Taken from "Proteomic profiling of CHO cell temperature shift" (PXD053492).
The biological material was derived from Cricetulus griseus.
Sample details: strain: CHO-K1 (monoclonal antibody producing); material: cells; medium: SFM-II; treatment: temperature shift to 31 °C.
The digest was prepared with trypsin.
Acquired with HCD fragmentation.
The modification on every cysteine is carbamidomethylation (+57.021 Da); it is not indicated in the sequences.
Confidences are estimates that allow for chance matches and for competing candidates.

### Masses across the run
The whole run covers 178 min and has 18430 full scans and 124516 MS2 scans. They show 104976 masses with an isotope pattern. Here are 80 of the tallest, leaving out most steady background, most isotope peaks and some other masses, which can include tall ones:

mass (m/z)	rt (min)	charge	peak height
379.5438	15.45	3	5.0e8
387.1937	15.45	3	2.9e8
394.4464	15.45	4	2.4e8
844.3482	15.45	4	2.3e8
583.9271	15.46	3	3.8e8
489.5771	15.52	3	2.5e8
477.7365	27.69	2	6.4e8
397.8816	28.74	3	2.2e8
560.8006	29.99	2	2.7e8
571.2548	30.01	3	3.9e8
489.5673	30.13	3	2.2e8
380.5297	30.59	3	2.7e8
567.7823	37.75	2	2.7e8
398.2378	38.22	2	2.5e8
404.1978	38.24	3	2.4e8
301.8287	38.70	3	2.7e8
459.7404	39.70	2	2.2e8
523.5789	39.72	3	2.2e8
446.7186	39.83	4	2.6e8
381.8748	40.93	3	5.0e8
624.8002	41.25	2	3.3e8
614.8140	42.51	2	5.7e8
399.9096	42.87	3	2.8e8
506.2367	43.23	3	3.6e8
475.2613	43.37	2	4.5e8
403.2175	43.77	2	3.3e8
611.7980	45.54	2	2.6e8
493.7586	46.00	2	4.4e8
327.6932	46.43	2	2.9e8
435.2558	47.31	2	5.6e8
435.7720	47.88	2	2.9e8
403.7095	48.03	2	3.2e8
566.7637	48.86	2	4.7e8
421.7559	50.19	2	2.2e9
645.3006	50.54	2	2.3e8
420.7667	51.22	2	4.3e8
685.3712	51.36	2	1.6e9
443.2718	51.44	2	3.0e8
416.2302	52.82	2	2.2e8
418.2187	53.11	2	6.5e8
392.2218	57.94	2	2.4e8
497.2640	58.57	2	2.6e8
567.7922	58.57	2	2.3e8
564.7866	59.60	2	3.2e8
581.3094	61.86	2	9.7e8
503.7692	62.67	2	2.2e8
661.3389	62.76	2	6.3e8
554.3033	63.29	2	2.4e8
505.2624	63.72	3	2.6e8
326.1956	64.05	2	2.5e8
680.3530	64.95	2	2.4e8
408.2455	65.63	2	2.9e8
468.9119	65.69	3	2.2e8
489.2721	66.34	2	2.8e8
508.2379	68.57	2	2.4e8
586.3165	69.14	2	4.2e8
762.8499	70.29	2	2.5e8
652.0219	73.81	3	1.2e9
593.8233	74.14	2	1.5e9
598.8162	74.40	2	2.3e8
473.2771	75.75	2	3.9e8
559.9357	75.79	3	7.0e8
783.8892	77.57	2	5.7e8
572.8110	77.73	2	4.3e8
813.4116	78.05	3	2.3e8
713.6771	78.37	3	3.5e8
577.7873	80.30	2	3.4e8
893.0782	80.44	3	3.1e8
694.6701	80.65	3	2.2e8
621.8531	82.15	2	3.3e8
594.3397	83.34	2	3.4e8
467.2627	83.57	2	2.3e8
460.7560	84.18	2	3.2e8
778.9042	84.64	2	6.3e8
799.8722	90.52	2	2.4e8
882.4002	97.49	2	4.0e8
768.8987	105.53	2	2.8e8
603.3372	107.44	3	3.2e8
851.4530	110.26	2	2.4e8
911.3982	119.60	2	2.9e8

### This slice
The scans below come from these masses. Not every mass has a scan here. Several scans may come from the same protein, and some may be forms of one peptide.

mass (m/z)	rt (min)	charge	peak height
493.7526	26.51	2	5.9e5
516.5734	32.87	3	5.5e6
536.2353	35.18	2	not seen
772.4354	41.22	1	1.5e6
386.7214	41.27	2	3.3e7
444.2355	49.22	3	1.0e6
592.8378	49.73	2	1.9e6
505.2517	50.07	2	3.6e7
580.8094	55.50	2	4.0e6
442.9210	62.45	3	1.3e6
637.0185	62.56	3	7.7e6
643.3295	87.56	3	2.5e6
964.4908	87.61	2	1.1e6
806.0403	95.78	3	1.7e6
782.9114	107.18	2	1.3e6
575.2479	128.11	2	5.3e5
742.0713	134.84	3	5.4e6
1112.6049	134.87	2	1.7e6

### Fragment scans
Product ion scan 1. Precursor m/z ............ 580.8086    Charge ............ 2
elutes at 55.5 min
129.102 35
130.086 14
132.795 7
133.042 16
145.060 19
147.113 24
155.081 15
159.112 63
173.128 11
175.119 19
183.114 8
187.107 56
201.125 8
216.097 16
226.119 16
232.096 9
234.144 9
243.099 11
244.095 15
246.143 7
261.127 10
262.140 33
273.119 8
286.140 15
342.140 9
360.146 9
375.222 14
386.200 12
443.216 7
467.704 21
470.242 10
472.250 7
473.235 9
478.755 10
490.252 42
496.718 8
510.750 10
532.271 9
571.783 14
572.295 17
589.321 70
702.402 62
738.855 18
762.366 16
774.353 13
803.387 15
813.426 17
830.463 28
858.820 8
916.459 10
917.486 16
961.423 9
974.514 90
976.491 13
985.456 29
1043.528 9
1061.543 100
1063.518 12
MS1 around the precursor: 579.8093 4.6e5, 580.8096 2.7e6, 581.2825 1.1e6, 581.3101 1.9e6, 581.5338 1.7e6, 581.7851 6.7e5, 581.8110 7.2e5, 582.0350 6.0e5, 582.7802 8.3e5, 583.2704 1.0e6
Call: VSGSQIVDIDK
ID confidence: confident
Fragment ions: y1-H2O 129.10 | y1-NH3 130.09 | SG internal 145.06 | y1 147.11 | a2 159.11 | b2 187.11 | SQ internal 216.10 | b3-H2O 226.12 | y2 262.14 | GSQ internal 273.12 | y3 375.22 | GSQI internal 386.20 | VDID internal 443.22 | y9-H2O 2+ 478.76 | y4 490.25 | b6 572.30 | y5 589.32 | y6 702.40 | y7-NH3 813.43 | y7 830.46 | y8 917.49 | y9 974.51 | y10-H2O 1043.53 | y10 1061.54

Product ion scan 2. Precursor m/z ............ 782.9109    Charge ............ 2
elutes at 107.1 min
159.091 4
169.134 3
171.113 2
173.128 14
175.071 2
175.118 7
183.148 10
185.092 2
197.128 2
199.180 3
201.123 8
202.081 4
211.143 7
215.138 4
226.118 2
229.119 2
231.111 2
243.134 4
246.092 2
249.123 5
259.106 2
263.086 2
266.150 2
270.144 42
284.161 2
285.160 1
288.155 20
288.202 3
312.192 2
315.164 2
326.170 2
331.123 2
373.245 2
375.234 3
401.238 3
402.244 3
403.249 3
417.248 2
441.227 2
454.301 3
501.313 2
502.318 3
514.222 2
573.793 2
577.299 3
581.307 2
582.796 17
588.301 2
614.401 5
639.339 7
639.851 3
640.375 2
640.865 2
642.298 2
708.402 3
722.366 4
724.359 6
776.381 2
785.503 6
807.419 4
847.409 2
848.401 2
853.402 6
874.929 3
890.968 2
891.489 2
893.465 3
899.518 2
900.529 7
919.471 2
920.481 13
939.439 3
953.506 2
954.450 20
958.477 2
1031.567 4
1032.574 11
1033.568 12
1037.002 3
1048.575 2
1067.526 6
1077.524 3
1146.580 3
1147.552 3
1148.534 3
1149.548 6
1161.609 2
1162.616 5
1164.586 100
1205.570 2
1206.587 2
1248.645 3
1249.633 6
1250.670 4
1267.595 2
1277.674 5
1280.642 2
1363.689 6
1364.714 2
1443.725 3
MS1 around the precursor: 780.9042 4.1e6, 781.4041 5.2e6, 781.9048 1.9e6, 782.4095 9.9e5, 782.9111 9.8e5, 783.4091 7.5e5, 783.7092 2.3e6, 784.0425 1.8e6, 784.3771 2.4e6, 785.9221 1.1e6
Call: SSILPITEFSDISR
ID confidence: confident
Fragment ions: SI-CO internal 173.13 | b2 175.07 | y1 175.12 | LP-CO internal 183.15 | IT-H2O internal 197.13 | SI internal 201.12 | LP internal 211.14 | IT internal 215.14 | DI internal 229.12 | b3-H2O 270.14 | b3 288.16 | PIT internal 312.19 | a4 373.25 | y3 375.23 | b4 401.24 | y10-H2O 2+ 573.79 | y10 2+ 582.80 | PITEF internal 588.30 | y11 2+ 639.34 | y6 724.36 | y7 853.40 | y8 954.45 | y9 1067.53 | y10-H2O 1146.58 | y10-NH3 1147.55 | y10 1164.59 | y11 1277.67

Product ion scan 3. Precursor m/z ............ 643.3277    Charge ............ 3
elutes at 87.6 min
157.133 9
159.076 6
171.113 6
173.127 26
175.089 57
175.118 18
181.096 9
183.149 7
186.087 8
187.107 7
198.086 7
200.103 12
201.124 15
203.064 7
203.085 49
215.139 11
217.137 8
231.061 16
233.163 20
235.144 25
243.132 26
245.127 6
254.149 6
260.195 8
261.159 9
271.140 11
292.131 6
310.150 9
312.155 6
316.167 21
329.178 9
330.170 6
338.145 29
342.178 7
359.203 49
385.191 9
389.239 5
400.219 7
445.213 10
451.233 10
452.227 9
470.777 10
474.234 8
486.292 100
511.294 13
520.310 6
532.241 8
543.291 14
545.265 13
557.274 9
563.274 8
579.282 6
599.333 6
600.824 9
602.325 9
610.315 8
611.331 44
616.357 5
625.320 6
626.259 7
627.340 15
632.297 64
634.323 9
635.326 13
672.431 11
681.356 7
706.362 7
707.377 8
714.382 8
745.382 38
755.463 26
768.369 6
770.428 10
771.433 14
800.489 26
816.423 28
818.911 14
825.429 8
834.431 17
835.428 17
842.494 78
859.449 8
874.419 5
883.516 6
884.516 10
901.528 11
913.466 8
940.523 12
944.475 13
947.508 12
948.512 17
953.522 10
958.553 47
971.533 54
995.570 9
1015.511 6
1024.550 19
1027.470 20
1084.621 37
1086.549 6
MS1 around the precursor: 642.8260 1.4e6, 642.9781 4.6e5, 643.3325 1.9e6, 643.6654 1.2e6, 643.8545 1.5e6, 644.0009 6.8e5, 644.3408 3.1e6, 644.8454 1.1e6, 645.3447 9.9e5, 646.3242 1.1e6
Call: SLQANISQAAQAISADPSR
ID confidence: confident
Fragment ions: a2 173.13 | y1 175.12 | b2 201.12 | y2-NH3 245.13 | QAA internal 271.14 | b3-NH3 312.16 | b3 329.18 | y3-NH3 342.18 | y3 359.20 | b4 400.22 | y4 474.23 | y5 545.27 | b6-NH3 610.32 | b6 627.34 | y6 632.30 | b7 714.38 | y7 745.38 | y8 816.42 | b9 913.47 | y9 944.48 | y10 1015.51 | y11 1086.55

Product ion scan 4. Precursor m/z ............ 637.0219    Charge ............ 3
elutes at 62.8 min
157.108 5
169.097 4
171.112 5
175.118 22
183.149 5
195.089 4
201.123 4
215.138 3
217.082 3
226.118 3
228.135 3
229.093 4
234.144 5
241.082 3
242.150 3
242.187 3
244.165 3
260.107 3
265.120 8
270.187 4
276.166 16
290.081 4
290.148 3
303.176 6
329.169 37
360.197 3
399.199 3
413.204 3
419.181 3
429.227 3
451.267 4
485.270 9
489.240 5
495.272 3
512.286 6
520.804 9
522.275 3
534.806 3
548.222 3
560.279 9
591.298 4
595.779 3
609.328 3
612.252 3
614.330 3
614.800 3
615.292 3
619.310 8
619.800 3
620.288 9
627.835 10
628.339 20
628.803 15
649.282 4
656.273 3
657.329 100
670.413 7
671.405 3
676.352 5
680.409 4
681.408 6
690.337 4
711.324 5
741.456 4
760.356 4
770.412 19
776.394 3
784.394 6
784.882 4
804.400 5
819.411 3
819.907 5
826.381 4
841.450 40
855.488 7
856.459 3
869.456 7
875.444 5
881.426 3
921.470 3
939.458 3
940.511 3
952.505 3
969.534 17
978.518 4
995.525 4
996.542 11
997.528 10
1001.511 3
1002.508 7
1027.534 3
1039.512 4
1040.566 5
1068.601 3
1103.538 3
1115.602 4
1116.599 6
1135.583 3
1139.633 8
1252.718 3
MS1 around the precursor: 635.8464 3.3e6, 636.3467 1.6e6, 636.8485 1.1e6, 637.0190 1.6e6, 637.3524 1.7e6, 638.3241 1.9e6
Call: LKSELVANNVALPAGEQR
ID confidence: confident
Fragment ions: y1-H2O 157.11 | PA internal 169.10 | VA internal 171.11 | y1 175.12 | SE internal 217.08 | PAG internal 226.12 | NN internal 229.09 | b2 242.19 | y2 303.18 | y6 2+ 329.17 | VANN internal 399.20 | b9 2+ 485.27 | y4 489.24 | b10 2+ 534.81 | y5 560.28 | y6 657.33 | b6 670.41 | b7 741.46 | y7 770.41 | y8 841.45 | b8 855.49 | y9 940.51 | b9-NH3 952.51 | b9 969.53 | b10 1068.60 | b11 1139.63 | b12 1252.72

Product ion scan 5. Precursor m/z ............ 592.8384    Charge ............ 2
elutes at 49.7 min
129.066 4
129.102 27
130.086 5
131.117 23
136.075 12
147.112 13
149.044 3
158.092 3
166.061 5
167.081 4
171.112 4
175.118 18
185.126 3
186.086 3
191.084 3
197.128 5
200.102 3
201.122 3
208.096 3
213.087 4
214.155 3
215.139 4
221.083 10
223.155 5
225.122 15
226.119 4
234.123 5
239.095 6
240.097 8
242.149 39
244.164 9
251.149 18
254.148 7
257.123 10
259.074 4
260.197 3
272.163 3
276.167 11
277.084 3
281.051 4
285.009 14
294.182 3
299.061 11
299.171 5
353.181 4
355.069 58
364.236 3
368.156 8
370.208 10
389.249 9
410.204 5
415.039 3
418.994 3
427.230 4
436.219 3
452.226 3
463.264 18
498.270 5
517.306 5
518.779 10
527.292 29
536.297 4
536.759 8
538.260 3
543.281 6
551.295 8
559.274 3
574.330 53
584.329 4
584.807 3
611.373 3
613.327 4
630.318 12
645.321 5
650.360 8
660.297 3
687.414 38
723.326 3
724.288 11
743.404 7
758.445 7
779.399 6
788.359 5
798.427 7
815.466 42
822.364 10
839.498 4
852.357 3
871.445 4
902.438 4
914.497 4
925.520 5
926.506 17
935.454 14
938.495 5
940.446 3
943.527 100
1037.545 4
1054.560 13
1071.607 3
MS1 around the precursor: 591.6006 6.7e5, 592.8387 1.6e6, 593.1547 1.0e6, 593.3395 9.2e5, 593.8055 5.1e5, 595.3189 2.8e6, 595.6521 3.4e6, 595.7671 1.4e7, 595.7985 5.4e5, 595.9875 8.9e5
Call: IQQQLGQLTR
ID confidence: confident
Fragment ions: y1-NH3 158.09 | LG internal 171.11 | y1 175.12 | GQ internal 186.09 | LT-H2O internal 197.13 | a2 214.16 | LT internal 215.14 | b2-NH3 225.12 | b2 242.15 | QQ internal 257.12 | y2 276.17 | QLG internal 299.17 | b3-NH3 353.18 | b3 370.21 | y3 389.25 | QQLG internal 427.23 | y8-H2O 2+ 463.26 | b4 498.27 | y4 517.31 | y9-H2O 2+ 527.29 | y9 2+ 536.30 | y5 574.33 | prec-NH3 2+ 584.33 | b6-H2O 650.36 | y6 687.41 | b7-NH3 779.40 | y7 815.47 | y8-H2O 925.52 | y8-NH3 926.51 | y8 943.53 | y9-NH3 1054.56

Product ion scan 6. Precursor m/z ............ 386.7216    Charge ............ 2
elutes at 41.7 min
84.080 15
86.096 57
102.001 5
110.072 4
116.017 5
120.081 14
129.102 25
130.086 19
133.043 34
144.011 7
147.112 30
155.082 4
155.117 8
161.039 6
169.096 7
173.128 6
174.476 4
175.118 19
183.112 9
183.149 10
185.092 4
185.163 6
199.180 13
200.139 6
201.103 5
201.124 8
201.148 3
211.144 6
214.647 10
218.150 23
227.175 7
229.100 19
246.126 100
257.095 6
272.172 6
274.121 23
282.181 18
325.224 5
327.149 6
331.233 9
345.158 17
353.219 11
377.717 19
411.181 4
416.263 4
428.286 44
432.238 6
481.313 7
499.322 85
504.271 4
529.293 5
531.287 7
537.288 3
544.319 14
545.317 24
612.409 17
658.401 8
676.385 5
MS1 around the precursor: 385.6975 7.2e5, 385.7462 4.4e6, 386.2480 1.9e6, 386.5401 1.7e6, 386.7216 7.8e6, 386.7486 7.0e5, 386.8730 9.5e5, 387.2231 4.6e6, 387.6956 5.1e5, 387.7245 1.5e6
Call: CLAALPK
ID confidence: probable
Fragment ions: Imm-K-NH3 84.08 | Imm-L/I 86.10 | y1-H2O 129.10 | y1-NH3 130.09 | a1 133.04 | y1 147.11 | LP-CO internal 183.15 | LP internal 211.14 | y4 2+ 214.65 | a2 246.13 | b2 274.12 | ALP internal 282.18 | b3-H2O 327.15 | b3 345.16 | AALP internal 353.22 | prec-H2O 2+ 377.72 | y4 428.29 | y5 499.32 | y6 612.41

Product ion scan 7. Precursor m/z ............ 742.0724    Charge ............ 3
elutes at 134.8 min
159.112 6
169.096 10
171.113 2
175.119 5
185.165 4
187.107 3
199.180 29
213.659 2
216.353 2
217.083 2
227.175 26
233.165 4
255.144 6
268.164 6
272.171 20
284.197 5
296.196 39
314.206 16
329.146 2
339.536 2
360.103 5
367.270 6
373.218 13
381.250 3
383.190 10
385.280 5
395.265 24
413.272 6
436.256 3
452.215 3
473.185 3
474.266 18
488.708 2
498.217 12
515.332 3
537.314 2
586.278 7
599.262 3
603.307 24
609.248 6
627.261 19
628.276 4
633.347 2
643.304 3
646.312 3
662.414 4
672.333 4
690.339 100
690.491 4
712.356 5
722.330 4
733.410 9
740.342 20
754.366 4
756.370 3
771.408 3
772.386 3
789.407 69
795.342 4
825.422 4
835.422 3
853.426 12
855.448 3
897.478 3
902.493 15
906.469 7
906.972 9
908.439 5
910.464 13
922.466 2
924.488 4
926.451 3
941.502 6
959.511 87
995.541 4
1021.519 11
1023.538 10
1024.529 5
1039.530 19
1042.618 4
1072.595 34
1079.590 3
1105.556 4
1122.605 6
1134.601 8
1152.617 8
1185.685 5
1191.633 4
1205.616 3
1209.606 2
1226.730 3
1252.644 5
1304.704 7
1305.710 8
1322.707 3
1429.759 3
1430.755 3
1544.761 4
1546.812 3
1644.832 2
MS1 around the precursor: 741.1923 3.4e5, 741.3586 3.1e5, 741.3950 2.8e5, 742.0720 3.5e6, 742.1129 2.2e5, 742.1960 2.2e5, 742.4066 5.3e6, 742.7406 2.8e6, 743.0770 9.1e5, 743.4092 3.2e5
Call: ILSVPAVDDEILGLVSETTPR
ID confidence: confident
Fragment ions: SV-CO internal 159.11 | PA internal 169.10 | AV internal 171.11 | y1 175.12 | SV internal 187.11 | a2 199.18 | SE internal 217.08 | b2 227.18 | y2-NH3 255.14 | VPA internal 268.16 | y2 272.17 | ILG internal 284.20 | b3-H2O 296.20 | b3 314.21 | DDE internal 360.10 | y3 373.22 | PAVD internal 383.19 | a4 385.28 | b4-H2O 395.27 | b4 413.27 | DDEI internal 473.19 | y4 474.27 | PAVDD internal 498.22 | y5-NH3 586.28 | y5 603.31 | PAVDDE internal 627.26 | y6-H2O 672.33 | y6 690.34 | y7-NH3 772.39 | y7 789.41 | y8 902.49 | y17 2+ 906.47 | y17 2+ 13C 906.97 | y9-H2O 941.50 | y9 959.51 | b10-H2O 1021.52 | b10 1039.53 | y10 1072.60 | b11-H2O 1134.60 | b11 1152.62 | y11 1185.69 | b13-H2O 1304.70 | b13-H2O 13C 1305.71 | b13 1322.71 | y13 1429.76 | y13 13C 1430.76 | y14 1544.76

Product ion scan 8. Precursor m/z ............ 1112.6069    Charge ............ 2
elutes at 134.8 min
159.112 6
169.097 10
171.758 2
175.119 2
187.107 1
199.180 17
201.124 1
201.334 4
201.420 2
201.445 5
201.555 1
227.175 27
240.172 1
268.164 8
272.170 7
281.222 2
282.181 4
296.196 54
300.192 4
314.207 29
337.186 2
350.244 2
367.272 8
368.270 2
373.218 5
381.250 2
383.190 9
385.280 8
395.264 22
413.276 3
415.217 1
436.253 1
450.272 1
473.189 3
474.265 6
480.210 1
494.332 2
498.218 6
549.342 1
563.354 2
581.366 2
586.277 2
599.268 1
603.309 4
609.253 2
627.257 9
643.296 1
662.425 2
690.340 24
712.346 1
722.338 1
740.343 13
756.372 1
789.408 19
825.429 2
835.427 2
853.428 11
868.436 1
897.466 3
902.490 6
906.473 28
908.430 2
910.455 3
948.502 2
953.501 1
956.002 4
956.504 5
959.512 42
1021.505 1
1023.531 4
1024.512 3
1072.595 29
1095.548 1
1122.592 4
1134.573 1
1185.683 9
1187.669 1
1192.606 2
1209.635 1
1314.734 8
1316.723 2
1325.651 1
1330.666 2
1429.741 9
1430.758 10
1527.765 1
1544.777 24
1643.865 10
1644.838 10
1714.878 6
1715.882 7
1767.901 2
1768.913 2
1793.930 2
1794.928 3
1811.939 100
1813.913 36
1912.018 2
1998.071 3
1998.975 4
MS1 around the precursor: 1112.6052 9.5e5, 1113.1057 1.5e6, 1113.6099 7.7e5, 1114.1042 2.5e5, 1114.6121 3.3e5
Same neutral mass as scan 7, in a different charge state and at about the same time. Recurring here: scan 7's y7, y8, y9, y10, y11, y13, y14 and y17 2+.
Call: ILSVPAVDDEILGLVSETTPR
ID confidence: confident
Fragment ions: SV-CO internal 159.11 | PA internal 169.10 | y1 175.12 | SV internal 187.11 | a2 199.18 | LS internal 201.12 | b2 227.18 | VPA internal 268.16 | y2 272.17 | LSV-H2O internal 282.18 | b3-H2O 296.20 | LSV internal 300.19 | b3 314.21 | y3 373.22 | PAVD internal 383.19 | a4 385.28 | b4-H2O 395.26 | b4 413.28 | DDEI internal 473.19 | y4 474.27 | PAVDD internal 498.22 | b6-H2O 563.35 | b6 581.37 | y5-NH3 586.28 | y5 603.31 | PAVDDE internal 627.26 | b7-H2O 662.43 | y6 690.34 | y7 789.41 | y17-H2O 2+ 897.47 | y8 902.49 | y17 2+ 906.47 | y18 2+ 956.00 | y18 2+ 13C 956.50 | y9 959.51 | b10-H2O 1021.51 | y10 1072.60 | y11 1185.68 | y12 1314.73 | y13 1429.74 | y14-NH3 1527.77 | y14 1544.78 | y15 1643.87 | y16 1714.88 | y16 13C 1715.88 | y17-H2O 1793.93 | y17-NH3 1794.93 | y17 1811.94

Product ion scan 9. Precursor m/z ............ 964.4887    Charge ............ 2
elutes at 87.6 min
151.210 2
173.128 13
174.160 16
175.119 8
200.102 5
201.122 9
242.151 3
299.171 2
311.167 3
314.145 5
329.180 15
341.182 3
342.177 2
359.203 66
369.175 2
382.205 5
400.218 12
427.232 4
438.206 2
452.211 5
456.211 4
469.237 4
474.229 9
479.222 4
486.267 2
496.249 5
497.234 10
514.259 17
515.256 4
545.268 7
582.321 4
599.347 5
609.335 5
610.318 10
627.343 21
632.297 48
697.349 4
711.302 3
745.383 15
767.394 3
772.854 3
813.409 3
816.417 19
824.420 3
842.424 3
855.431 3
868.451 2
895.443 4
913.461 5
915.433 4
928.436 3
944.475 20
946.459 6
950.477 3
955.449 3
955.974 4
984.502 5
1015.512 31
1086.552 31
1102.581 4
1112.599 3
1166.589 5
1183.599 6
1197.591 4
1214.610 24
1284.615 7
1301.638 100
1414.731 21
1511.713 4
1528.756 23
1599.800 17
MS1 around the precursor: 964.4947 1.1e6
Same neutral mass as scan 3, in a different charge state and at about the same time. The peaks in common include that scan's y4, y5, y6, y7, y8, y9, y10 and y11.
Call: SLQANISQAAQAISADPSR
ID confidence: confident
Fragment ions: a2 173.13 | y1 175.12 | QA internal 200.10 | b2 201.12 | LQ internal 242.15 | ANI internal 299.17 | b3-H2O 311.17 | QAN internal 314.15 | b3 329.18 | y3-NH3 342.18 | y3 359.20 | b4-H2O 382.21 | b4 400.22 | y4-H2O 456.21 | y4 474.23 | a5 486.27 | b5-H2O 496.25 | b5-NH3 497.23 | b5 514.26 | y5 545.27 | a6 599.35 | b6-H2O 609.34 | b6-NH3 610.32 | b6 627.34 | y6 632.30 | b7-NH3 697.35 | y7 745.38 | y8 816.42 | b8-H2O 824.42 | b8 842.42 | y17-H2O 2+ 855.43 | b9 913.46 | y9 944.48 | prec-NH3 2+ 955.97 | b10 984.50 | y10 1015.51 | y11 1086.55 | b12-NH3 1166.59 | b12 1183.60 | y12-NH3 1197.59 | y12 1214.61 | y13-NH3 1284.62 | y13 1301.64 | y14 1414.73 | y15 1528.76 | y16 1599.80

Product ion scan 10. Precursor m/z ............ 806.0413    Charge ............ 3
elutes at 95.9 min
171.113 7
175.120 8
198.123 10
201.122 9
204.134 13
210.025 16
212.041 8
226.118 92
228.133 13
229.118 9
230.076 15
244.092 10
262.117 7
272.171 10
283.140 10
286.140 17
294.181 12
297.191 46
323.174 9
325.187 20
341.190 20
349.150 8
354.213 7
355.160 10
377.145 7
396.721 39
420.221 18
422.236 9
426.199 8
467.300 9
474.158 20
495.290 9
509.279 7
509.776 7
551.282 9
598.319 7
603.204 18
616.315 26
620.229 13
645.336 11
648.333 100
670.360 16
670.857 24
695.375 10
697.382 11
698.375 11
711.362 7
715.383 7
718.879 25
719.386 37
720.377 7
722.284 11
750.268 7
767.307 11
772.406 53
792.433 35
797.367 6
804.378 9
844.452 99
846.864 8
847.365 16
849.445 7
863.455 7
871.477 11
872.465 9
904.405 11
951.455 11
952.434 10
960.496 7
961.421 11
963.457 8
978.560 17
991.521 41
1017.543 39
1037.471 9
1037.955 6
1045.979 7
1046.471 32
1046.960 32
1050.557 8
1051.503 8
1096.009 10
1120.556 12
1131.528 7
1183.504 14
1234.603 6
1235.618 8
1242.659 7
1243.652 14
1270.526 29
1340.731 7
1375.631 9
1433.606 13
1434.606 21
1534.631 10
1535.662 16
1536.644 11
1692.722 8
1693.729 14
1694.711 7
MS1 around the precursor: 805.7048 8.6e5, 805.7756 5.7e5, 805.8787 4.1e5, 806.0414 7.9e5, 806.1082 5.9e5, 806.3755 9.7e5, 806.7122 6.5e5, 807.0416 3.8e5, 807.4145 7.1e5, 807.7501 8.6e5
Call: unidentified
A peptide near this m/z would explain some peaks: EGVLAQVPLAPPPQPGAPPSPAPAR [z=3] - y1 175.12 | b3 286.14 | b6 598.32 | y8 792.43 | b10 978.56 | y11 1017.54 | y13 1242.66

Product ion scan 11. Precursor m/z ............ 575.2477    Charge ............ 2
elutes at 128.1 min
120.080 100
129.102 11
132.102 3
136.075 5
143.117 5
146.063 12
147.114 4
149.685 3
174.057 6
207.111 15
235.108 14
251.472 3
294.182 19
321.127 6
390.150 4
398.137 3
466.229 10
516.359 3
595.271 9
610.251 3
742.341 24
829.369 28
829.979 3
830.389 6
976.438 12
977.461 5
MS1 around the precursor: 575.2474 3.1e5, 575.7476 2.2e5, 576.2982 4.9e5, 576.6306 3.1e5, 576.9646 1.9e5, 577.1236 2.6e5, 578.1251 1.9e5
Call: [Acetyl]-MFSFEGDFK
ID confidence: confident
Fragment ions: Imm-F 120.08 | y1-H2O 129.10 | a1 146.06 | y1 147.11 | b1 174.06 | FS-CO internal 207.11 | FS internal 235.11 | y2 294.18 | b2 321.13 | b3-H2O 390.15 | y4 466.23 | y5 595.27 | y6 742.34 | y7 829.37 | y8 976.44

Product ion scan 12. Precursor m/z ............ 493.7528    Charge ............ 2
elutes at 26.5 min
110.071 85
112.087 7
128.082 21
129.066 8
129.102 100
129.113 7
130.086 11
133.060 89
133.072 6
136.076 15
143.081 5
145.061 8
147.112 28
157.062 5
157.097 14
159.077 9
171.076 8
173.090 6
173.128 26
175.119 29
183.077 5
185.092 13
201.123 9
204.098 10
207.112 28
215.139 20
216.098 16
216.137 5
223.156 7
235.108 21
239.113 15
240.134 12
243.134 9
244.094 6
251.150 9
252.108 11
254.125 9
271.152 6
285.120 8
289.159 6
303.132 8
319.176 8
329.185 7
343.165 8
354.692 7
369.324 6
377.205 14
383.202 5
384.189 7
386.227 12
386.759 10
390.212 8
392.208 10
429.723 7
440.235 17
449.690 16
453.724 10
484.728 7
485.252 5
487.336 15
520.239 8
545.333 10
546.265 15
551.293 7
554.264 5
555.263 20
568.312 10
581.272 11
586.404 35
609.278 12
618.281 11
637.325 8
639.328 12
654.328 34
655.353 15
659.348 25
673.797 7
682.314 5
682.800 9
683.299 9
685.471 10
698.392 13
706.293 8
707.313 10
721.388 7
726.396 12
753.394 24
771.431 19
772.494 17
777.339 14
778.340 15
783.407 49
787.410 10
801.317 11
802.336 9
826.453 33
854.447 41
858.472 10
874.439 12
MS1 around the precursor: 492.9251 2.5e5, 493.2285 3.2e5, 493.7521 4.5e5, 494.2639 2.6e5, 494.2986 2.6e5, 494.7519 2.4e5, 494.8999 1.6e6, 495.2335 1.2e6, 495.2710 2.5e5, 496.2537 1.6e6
Call: NRPSLSAGAN
ID confidence: confident
Fragment ions: Imm-R-NH3 112.09 | Imm-R 129.11 | y1 133.06 | y2 204.10 | y3-NH3 244.09 | b2-NH3 254.13 | b2 271.15 | b6-H2O 2+ 319.18 | b7-H2O 2+ 354.69 | b8-H2O 2+ 383.20 | b8 2+ 392.21 | b5-NH3 551.29 | b5 568.31 | b6 655.35 | a7 698.39 | b7 726.40 | b8 783.41 | a9 826.45 | b9 854.45

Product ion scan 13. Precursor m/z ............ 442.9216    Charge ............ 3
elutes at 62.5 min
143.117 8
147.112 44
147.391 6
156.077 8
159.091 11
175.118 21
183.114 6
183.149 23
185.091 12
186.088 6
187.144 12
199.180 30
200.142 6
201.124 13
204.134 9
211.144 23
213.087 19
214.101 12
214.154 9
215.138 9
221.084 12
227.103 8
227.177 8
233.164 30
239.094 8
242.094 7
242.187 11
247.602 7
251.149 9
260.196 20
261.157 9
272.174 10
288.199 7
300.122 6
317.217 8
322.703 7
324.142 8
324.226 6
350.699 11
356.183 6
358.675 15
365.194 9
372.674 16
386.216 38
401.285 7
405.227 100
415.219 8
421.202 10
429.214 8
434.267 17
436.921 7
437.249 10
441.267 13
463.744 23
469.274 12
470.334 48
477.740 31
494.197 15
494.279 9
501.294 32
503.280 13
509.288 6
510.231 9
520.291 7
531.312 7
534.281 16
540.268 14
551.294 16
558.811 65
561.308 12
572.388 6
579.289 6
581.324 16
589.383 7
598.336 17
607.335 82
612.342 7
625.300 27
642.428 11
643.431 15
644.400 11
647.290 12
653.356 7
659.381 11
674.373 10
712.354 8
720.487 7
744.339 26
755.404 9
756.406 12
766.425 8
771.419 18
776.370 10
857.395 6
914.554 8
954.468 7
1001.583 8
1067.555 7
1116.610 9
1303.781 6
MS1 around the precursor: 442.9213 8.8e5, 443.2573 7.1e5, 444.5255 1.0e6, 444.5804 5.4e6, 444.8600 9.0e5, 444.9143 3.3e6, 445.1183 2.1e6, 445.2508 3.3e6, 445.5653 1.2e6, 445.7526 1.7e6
Call: IPVLETDEGILK
ID confidence: confident
Fragment ions: y1 147.11 | a2 183.15 | y3 2+ 187.14 | b2 211.14 | y2-H2O 242.19 | y2 260.20 | y11 3+ 405.23 | prec-H2O 3+ 436.92 | prec-NH3 3+ 437.25 | y10 2+ 558.81 | y11-H2O 2+ 598.34 | y11 2+ 607.34 | y6 674.37 | b9 954.47 | b10 1067.56 | y10 1116.61

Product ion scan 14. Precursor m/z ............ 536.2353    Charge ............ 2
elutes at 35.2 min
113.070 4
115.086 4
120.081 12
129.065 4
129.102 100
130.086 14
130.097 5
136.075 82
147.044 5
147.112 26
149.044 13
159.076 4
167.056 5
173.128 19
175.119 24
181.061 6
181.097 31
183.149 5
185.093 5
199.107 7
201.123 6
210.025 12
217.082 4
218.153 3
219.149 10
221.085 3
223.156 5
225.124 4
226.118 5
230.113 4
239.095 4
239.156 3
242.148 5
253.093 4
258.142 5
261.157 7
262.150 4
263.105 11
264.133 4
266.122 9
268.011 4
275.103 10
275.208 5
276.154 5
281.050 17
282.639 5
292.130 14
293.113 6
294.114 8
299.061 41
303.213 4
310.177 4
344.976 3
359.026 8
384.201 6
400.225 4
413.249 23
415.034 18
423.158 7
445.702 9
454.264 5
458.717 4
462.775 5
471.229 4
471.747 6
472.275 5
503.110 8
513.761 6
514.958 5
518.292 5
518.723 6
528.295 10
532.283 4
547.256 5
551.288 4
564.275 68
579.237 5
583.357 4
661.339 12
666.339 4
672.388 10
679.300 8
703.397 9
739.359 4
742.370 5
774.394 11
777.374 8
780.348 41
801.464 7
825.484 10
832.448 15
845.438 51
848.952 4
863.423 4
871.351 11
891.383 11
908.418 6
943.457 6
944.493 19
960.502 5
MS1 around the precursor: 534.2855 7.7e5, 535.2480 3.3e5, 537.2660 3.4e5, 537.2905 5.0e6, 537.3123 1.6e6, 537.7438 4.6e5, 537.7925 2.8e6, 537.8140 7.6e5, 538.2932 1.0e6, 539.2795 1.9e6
Call: YQTDPYER
ID confidence: probable
Fragment ions: Imm-Y 136.08 | y1 175.12 | a2 264.13 | b2-NH3 275.10 | y4 2+ 282.64 | b2 292.13 | y7-H2O 2+ 445.70 | y4-NH3 547.26 | y4 564.28 | y5 679.30 | y6 780.35 | y7-NH3 891.38 | y7 908.42

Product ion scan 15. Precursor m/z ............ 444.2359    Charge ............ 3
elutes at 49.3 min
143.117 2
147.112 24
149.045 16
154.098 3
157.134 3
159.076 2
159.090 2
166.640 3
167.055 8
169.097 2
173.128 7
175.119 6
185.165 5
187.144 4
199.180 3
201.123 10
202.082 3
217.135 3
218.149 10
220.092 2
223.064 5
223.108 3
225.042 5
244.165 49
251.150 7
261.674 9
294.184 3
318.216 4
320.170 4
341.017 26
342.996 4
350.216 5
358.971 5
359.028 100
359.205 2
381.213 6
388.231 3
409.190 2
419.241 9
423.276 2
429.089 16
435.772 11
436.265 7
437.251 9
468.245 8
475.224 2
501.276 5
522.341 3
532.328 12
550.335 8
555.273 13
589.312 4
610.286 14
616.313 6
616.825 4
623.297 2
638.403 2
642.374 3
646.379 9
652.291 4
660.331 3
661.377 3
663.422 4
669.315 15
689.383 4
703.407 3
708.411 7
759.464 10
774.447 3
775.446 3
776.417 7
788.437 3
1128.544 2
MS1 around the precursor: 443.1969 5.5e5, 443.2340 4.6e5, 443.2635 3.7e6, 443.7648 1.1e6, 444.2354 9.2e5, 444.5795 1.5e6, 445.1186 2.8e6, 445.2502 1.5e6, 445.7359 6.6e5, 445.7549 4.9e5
Call: VTEHNETILFK
ID confidence: possible
Fragment ions: y1 147.11 | a2 173.13 | b2 201.12 | y2 294.18 | y8 2+ 501.28 | y10 2+ 616.31
Apparently also in the isolation window: VIHSILNSSYAK [z=3] - y2 218.15 | b3 350.22 | y3 381.21 | b4 437.25 | y4 468.25 | b5 550.34 | y5 555.27 | b6 663.42 | y6 669.32

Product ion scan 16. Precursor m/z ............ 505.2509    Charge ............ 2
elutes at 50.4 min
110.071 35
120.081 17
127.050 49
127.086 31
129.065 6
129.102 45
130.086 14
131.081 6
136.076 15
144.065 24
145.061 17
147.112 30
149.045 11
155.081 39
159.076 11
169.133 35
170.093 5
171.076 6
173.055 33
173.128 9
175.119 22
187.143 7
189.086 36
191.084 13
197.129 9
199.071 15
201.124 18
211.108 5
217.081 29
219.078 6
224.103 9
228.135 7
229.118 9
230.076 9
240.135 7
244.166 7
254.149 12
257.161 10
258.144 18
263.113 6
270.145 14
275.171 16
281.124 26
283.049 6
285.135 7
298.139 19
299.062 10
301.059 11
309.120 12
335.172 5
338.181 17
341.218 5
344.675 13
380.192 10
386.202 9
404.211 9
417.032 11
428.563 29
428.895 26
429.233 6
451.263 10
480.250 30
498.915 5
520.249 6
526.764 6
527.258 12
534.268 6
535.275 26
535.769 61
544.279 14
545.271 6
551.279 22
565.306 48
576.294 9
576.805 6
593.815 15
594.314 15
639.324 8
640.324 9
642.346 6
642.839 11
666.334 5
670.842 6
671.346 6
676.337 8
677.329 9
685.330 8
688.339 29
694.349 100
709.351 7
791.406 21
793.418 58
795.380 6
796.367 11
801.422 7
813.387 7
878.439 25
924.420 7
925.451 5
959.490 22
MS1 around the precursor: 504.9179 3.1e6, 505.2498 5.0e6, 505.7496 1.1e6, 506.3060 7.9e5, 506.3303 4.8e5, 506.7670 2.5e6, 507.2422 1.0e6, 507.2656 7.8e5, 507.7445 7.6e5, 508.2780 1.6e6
Call: DTVENIYR
ID confidence: confident
Fragment ions: Imm-Y 136.08 | y1 175.12 | a2 189.09 | b2-H2O 199.07 | b2 217.08 | b3-H2O 298.14 | y2 338.18 | y3 451.26 | y4 565.31 | y5-H2O 676.34 | y5-NH3 677.33 | y5 694.35 | y6 793.42
Apparently also in the isolation window: GDGPVQGTIHFEQK [z=3] - y1 147.11 | b2 173.06 | b3 230.08 | y2 275.17 | y3 404.21 | y4 551.28 | y5 688.34 | y6 801.42 | y8 959.49

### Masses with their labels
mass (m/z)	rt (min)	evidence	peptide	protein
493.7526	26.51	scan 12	NRPSLSAGAN	Lamina-associated polypeptide 2, isoforms beta/delta/epsilon/gamma (A0A061ILB0)
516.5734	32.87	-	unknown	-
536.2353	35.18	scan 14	YQTDPYER	Ppil4
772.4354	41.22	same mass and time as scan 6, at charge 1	CLAALPK	Svil
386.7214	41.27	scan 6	CLAALPK	Svil
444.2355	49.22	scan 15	VTEHNETILFK (only a guess)	Svil, if the peptide is right
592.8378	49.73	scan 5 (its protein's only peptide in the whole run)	IQQQLGQLTR	Nfkbia (rests on one peptide)
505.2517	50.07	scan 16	DTVENIYR	Lamina-associated polypeptide 2, isoforms beta/delta/epsilon/gamma (A0A061ILB0)
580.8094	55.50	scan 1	VSGSQIVDIDK	Gabarapl2
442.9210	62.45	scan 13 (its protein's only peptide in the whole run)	IPVLETDEGILK	Tep1 (rests on one peptide)
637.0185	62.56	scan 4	LKSELVANNVALPAGEQR	Lamina-associated polypeptide 2, isoforms beta/delta/epsilon/gamma (A0A061ILB0)
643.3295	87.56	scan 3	SLQANISQAAQAISADPSR	Lamina-associated polypeptide 2, isoforms beta/delta/epsilon/gamma (A0A061ILB0)
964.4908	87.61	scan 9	SLQANISQAAQAISADPSR	Lamina-associated polypeptide 2, isoforms beta/delta/epsilon/gamma (A0A061ILB0)
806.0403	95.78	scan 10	unknown	-
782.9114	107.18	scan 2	SSILPITEFSDISR	Lamina-associated polypeptide 2, isoforms beta/delta/epsilon/gamma (A0A061ILB0)
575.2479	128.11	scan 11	[Acetyl]-MFSFEGDFK	Ube3c
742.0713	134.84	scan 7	ILSVPAVDDEILGLVSETTPR	Lamina-associated polypeptide 2, isoforms beta/delta/epsilon/gamma (A0A061ILB0)
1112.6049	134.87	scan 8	ILSVPAVDDEILGLVSETTPR	Lamina-associated polypeptide 2, isoforms beta/delta/epsilon/gamma (A0A061ILB0)

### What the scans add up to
- Scans 2, 3, 4, 7, 8, 9, 12 and 16: 6 peptides of Lamina-associated polypeptide 2, isoforms beta/delta/epsilon/gamma (H671_1g3499, A0A061ILB0). These scans cover residues 16-33, 49-58, 322-329, 528-548, 590-608 and 818-831 of its 965 residues.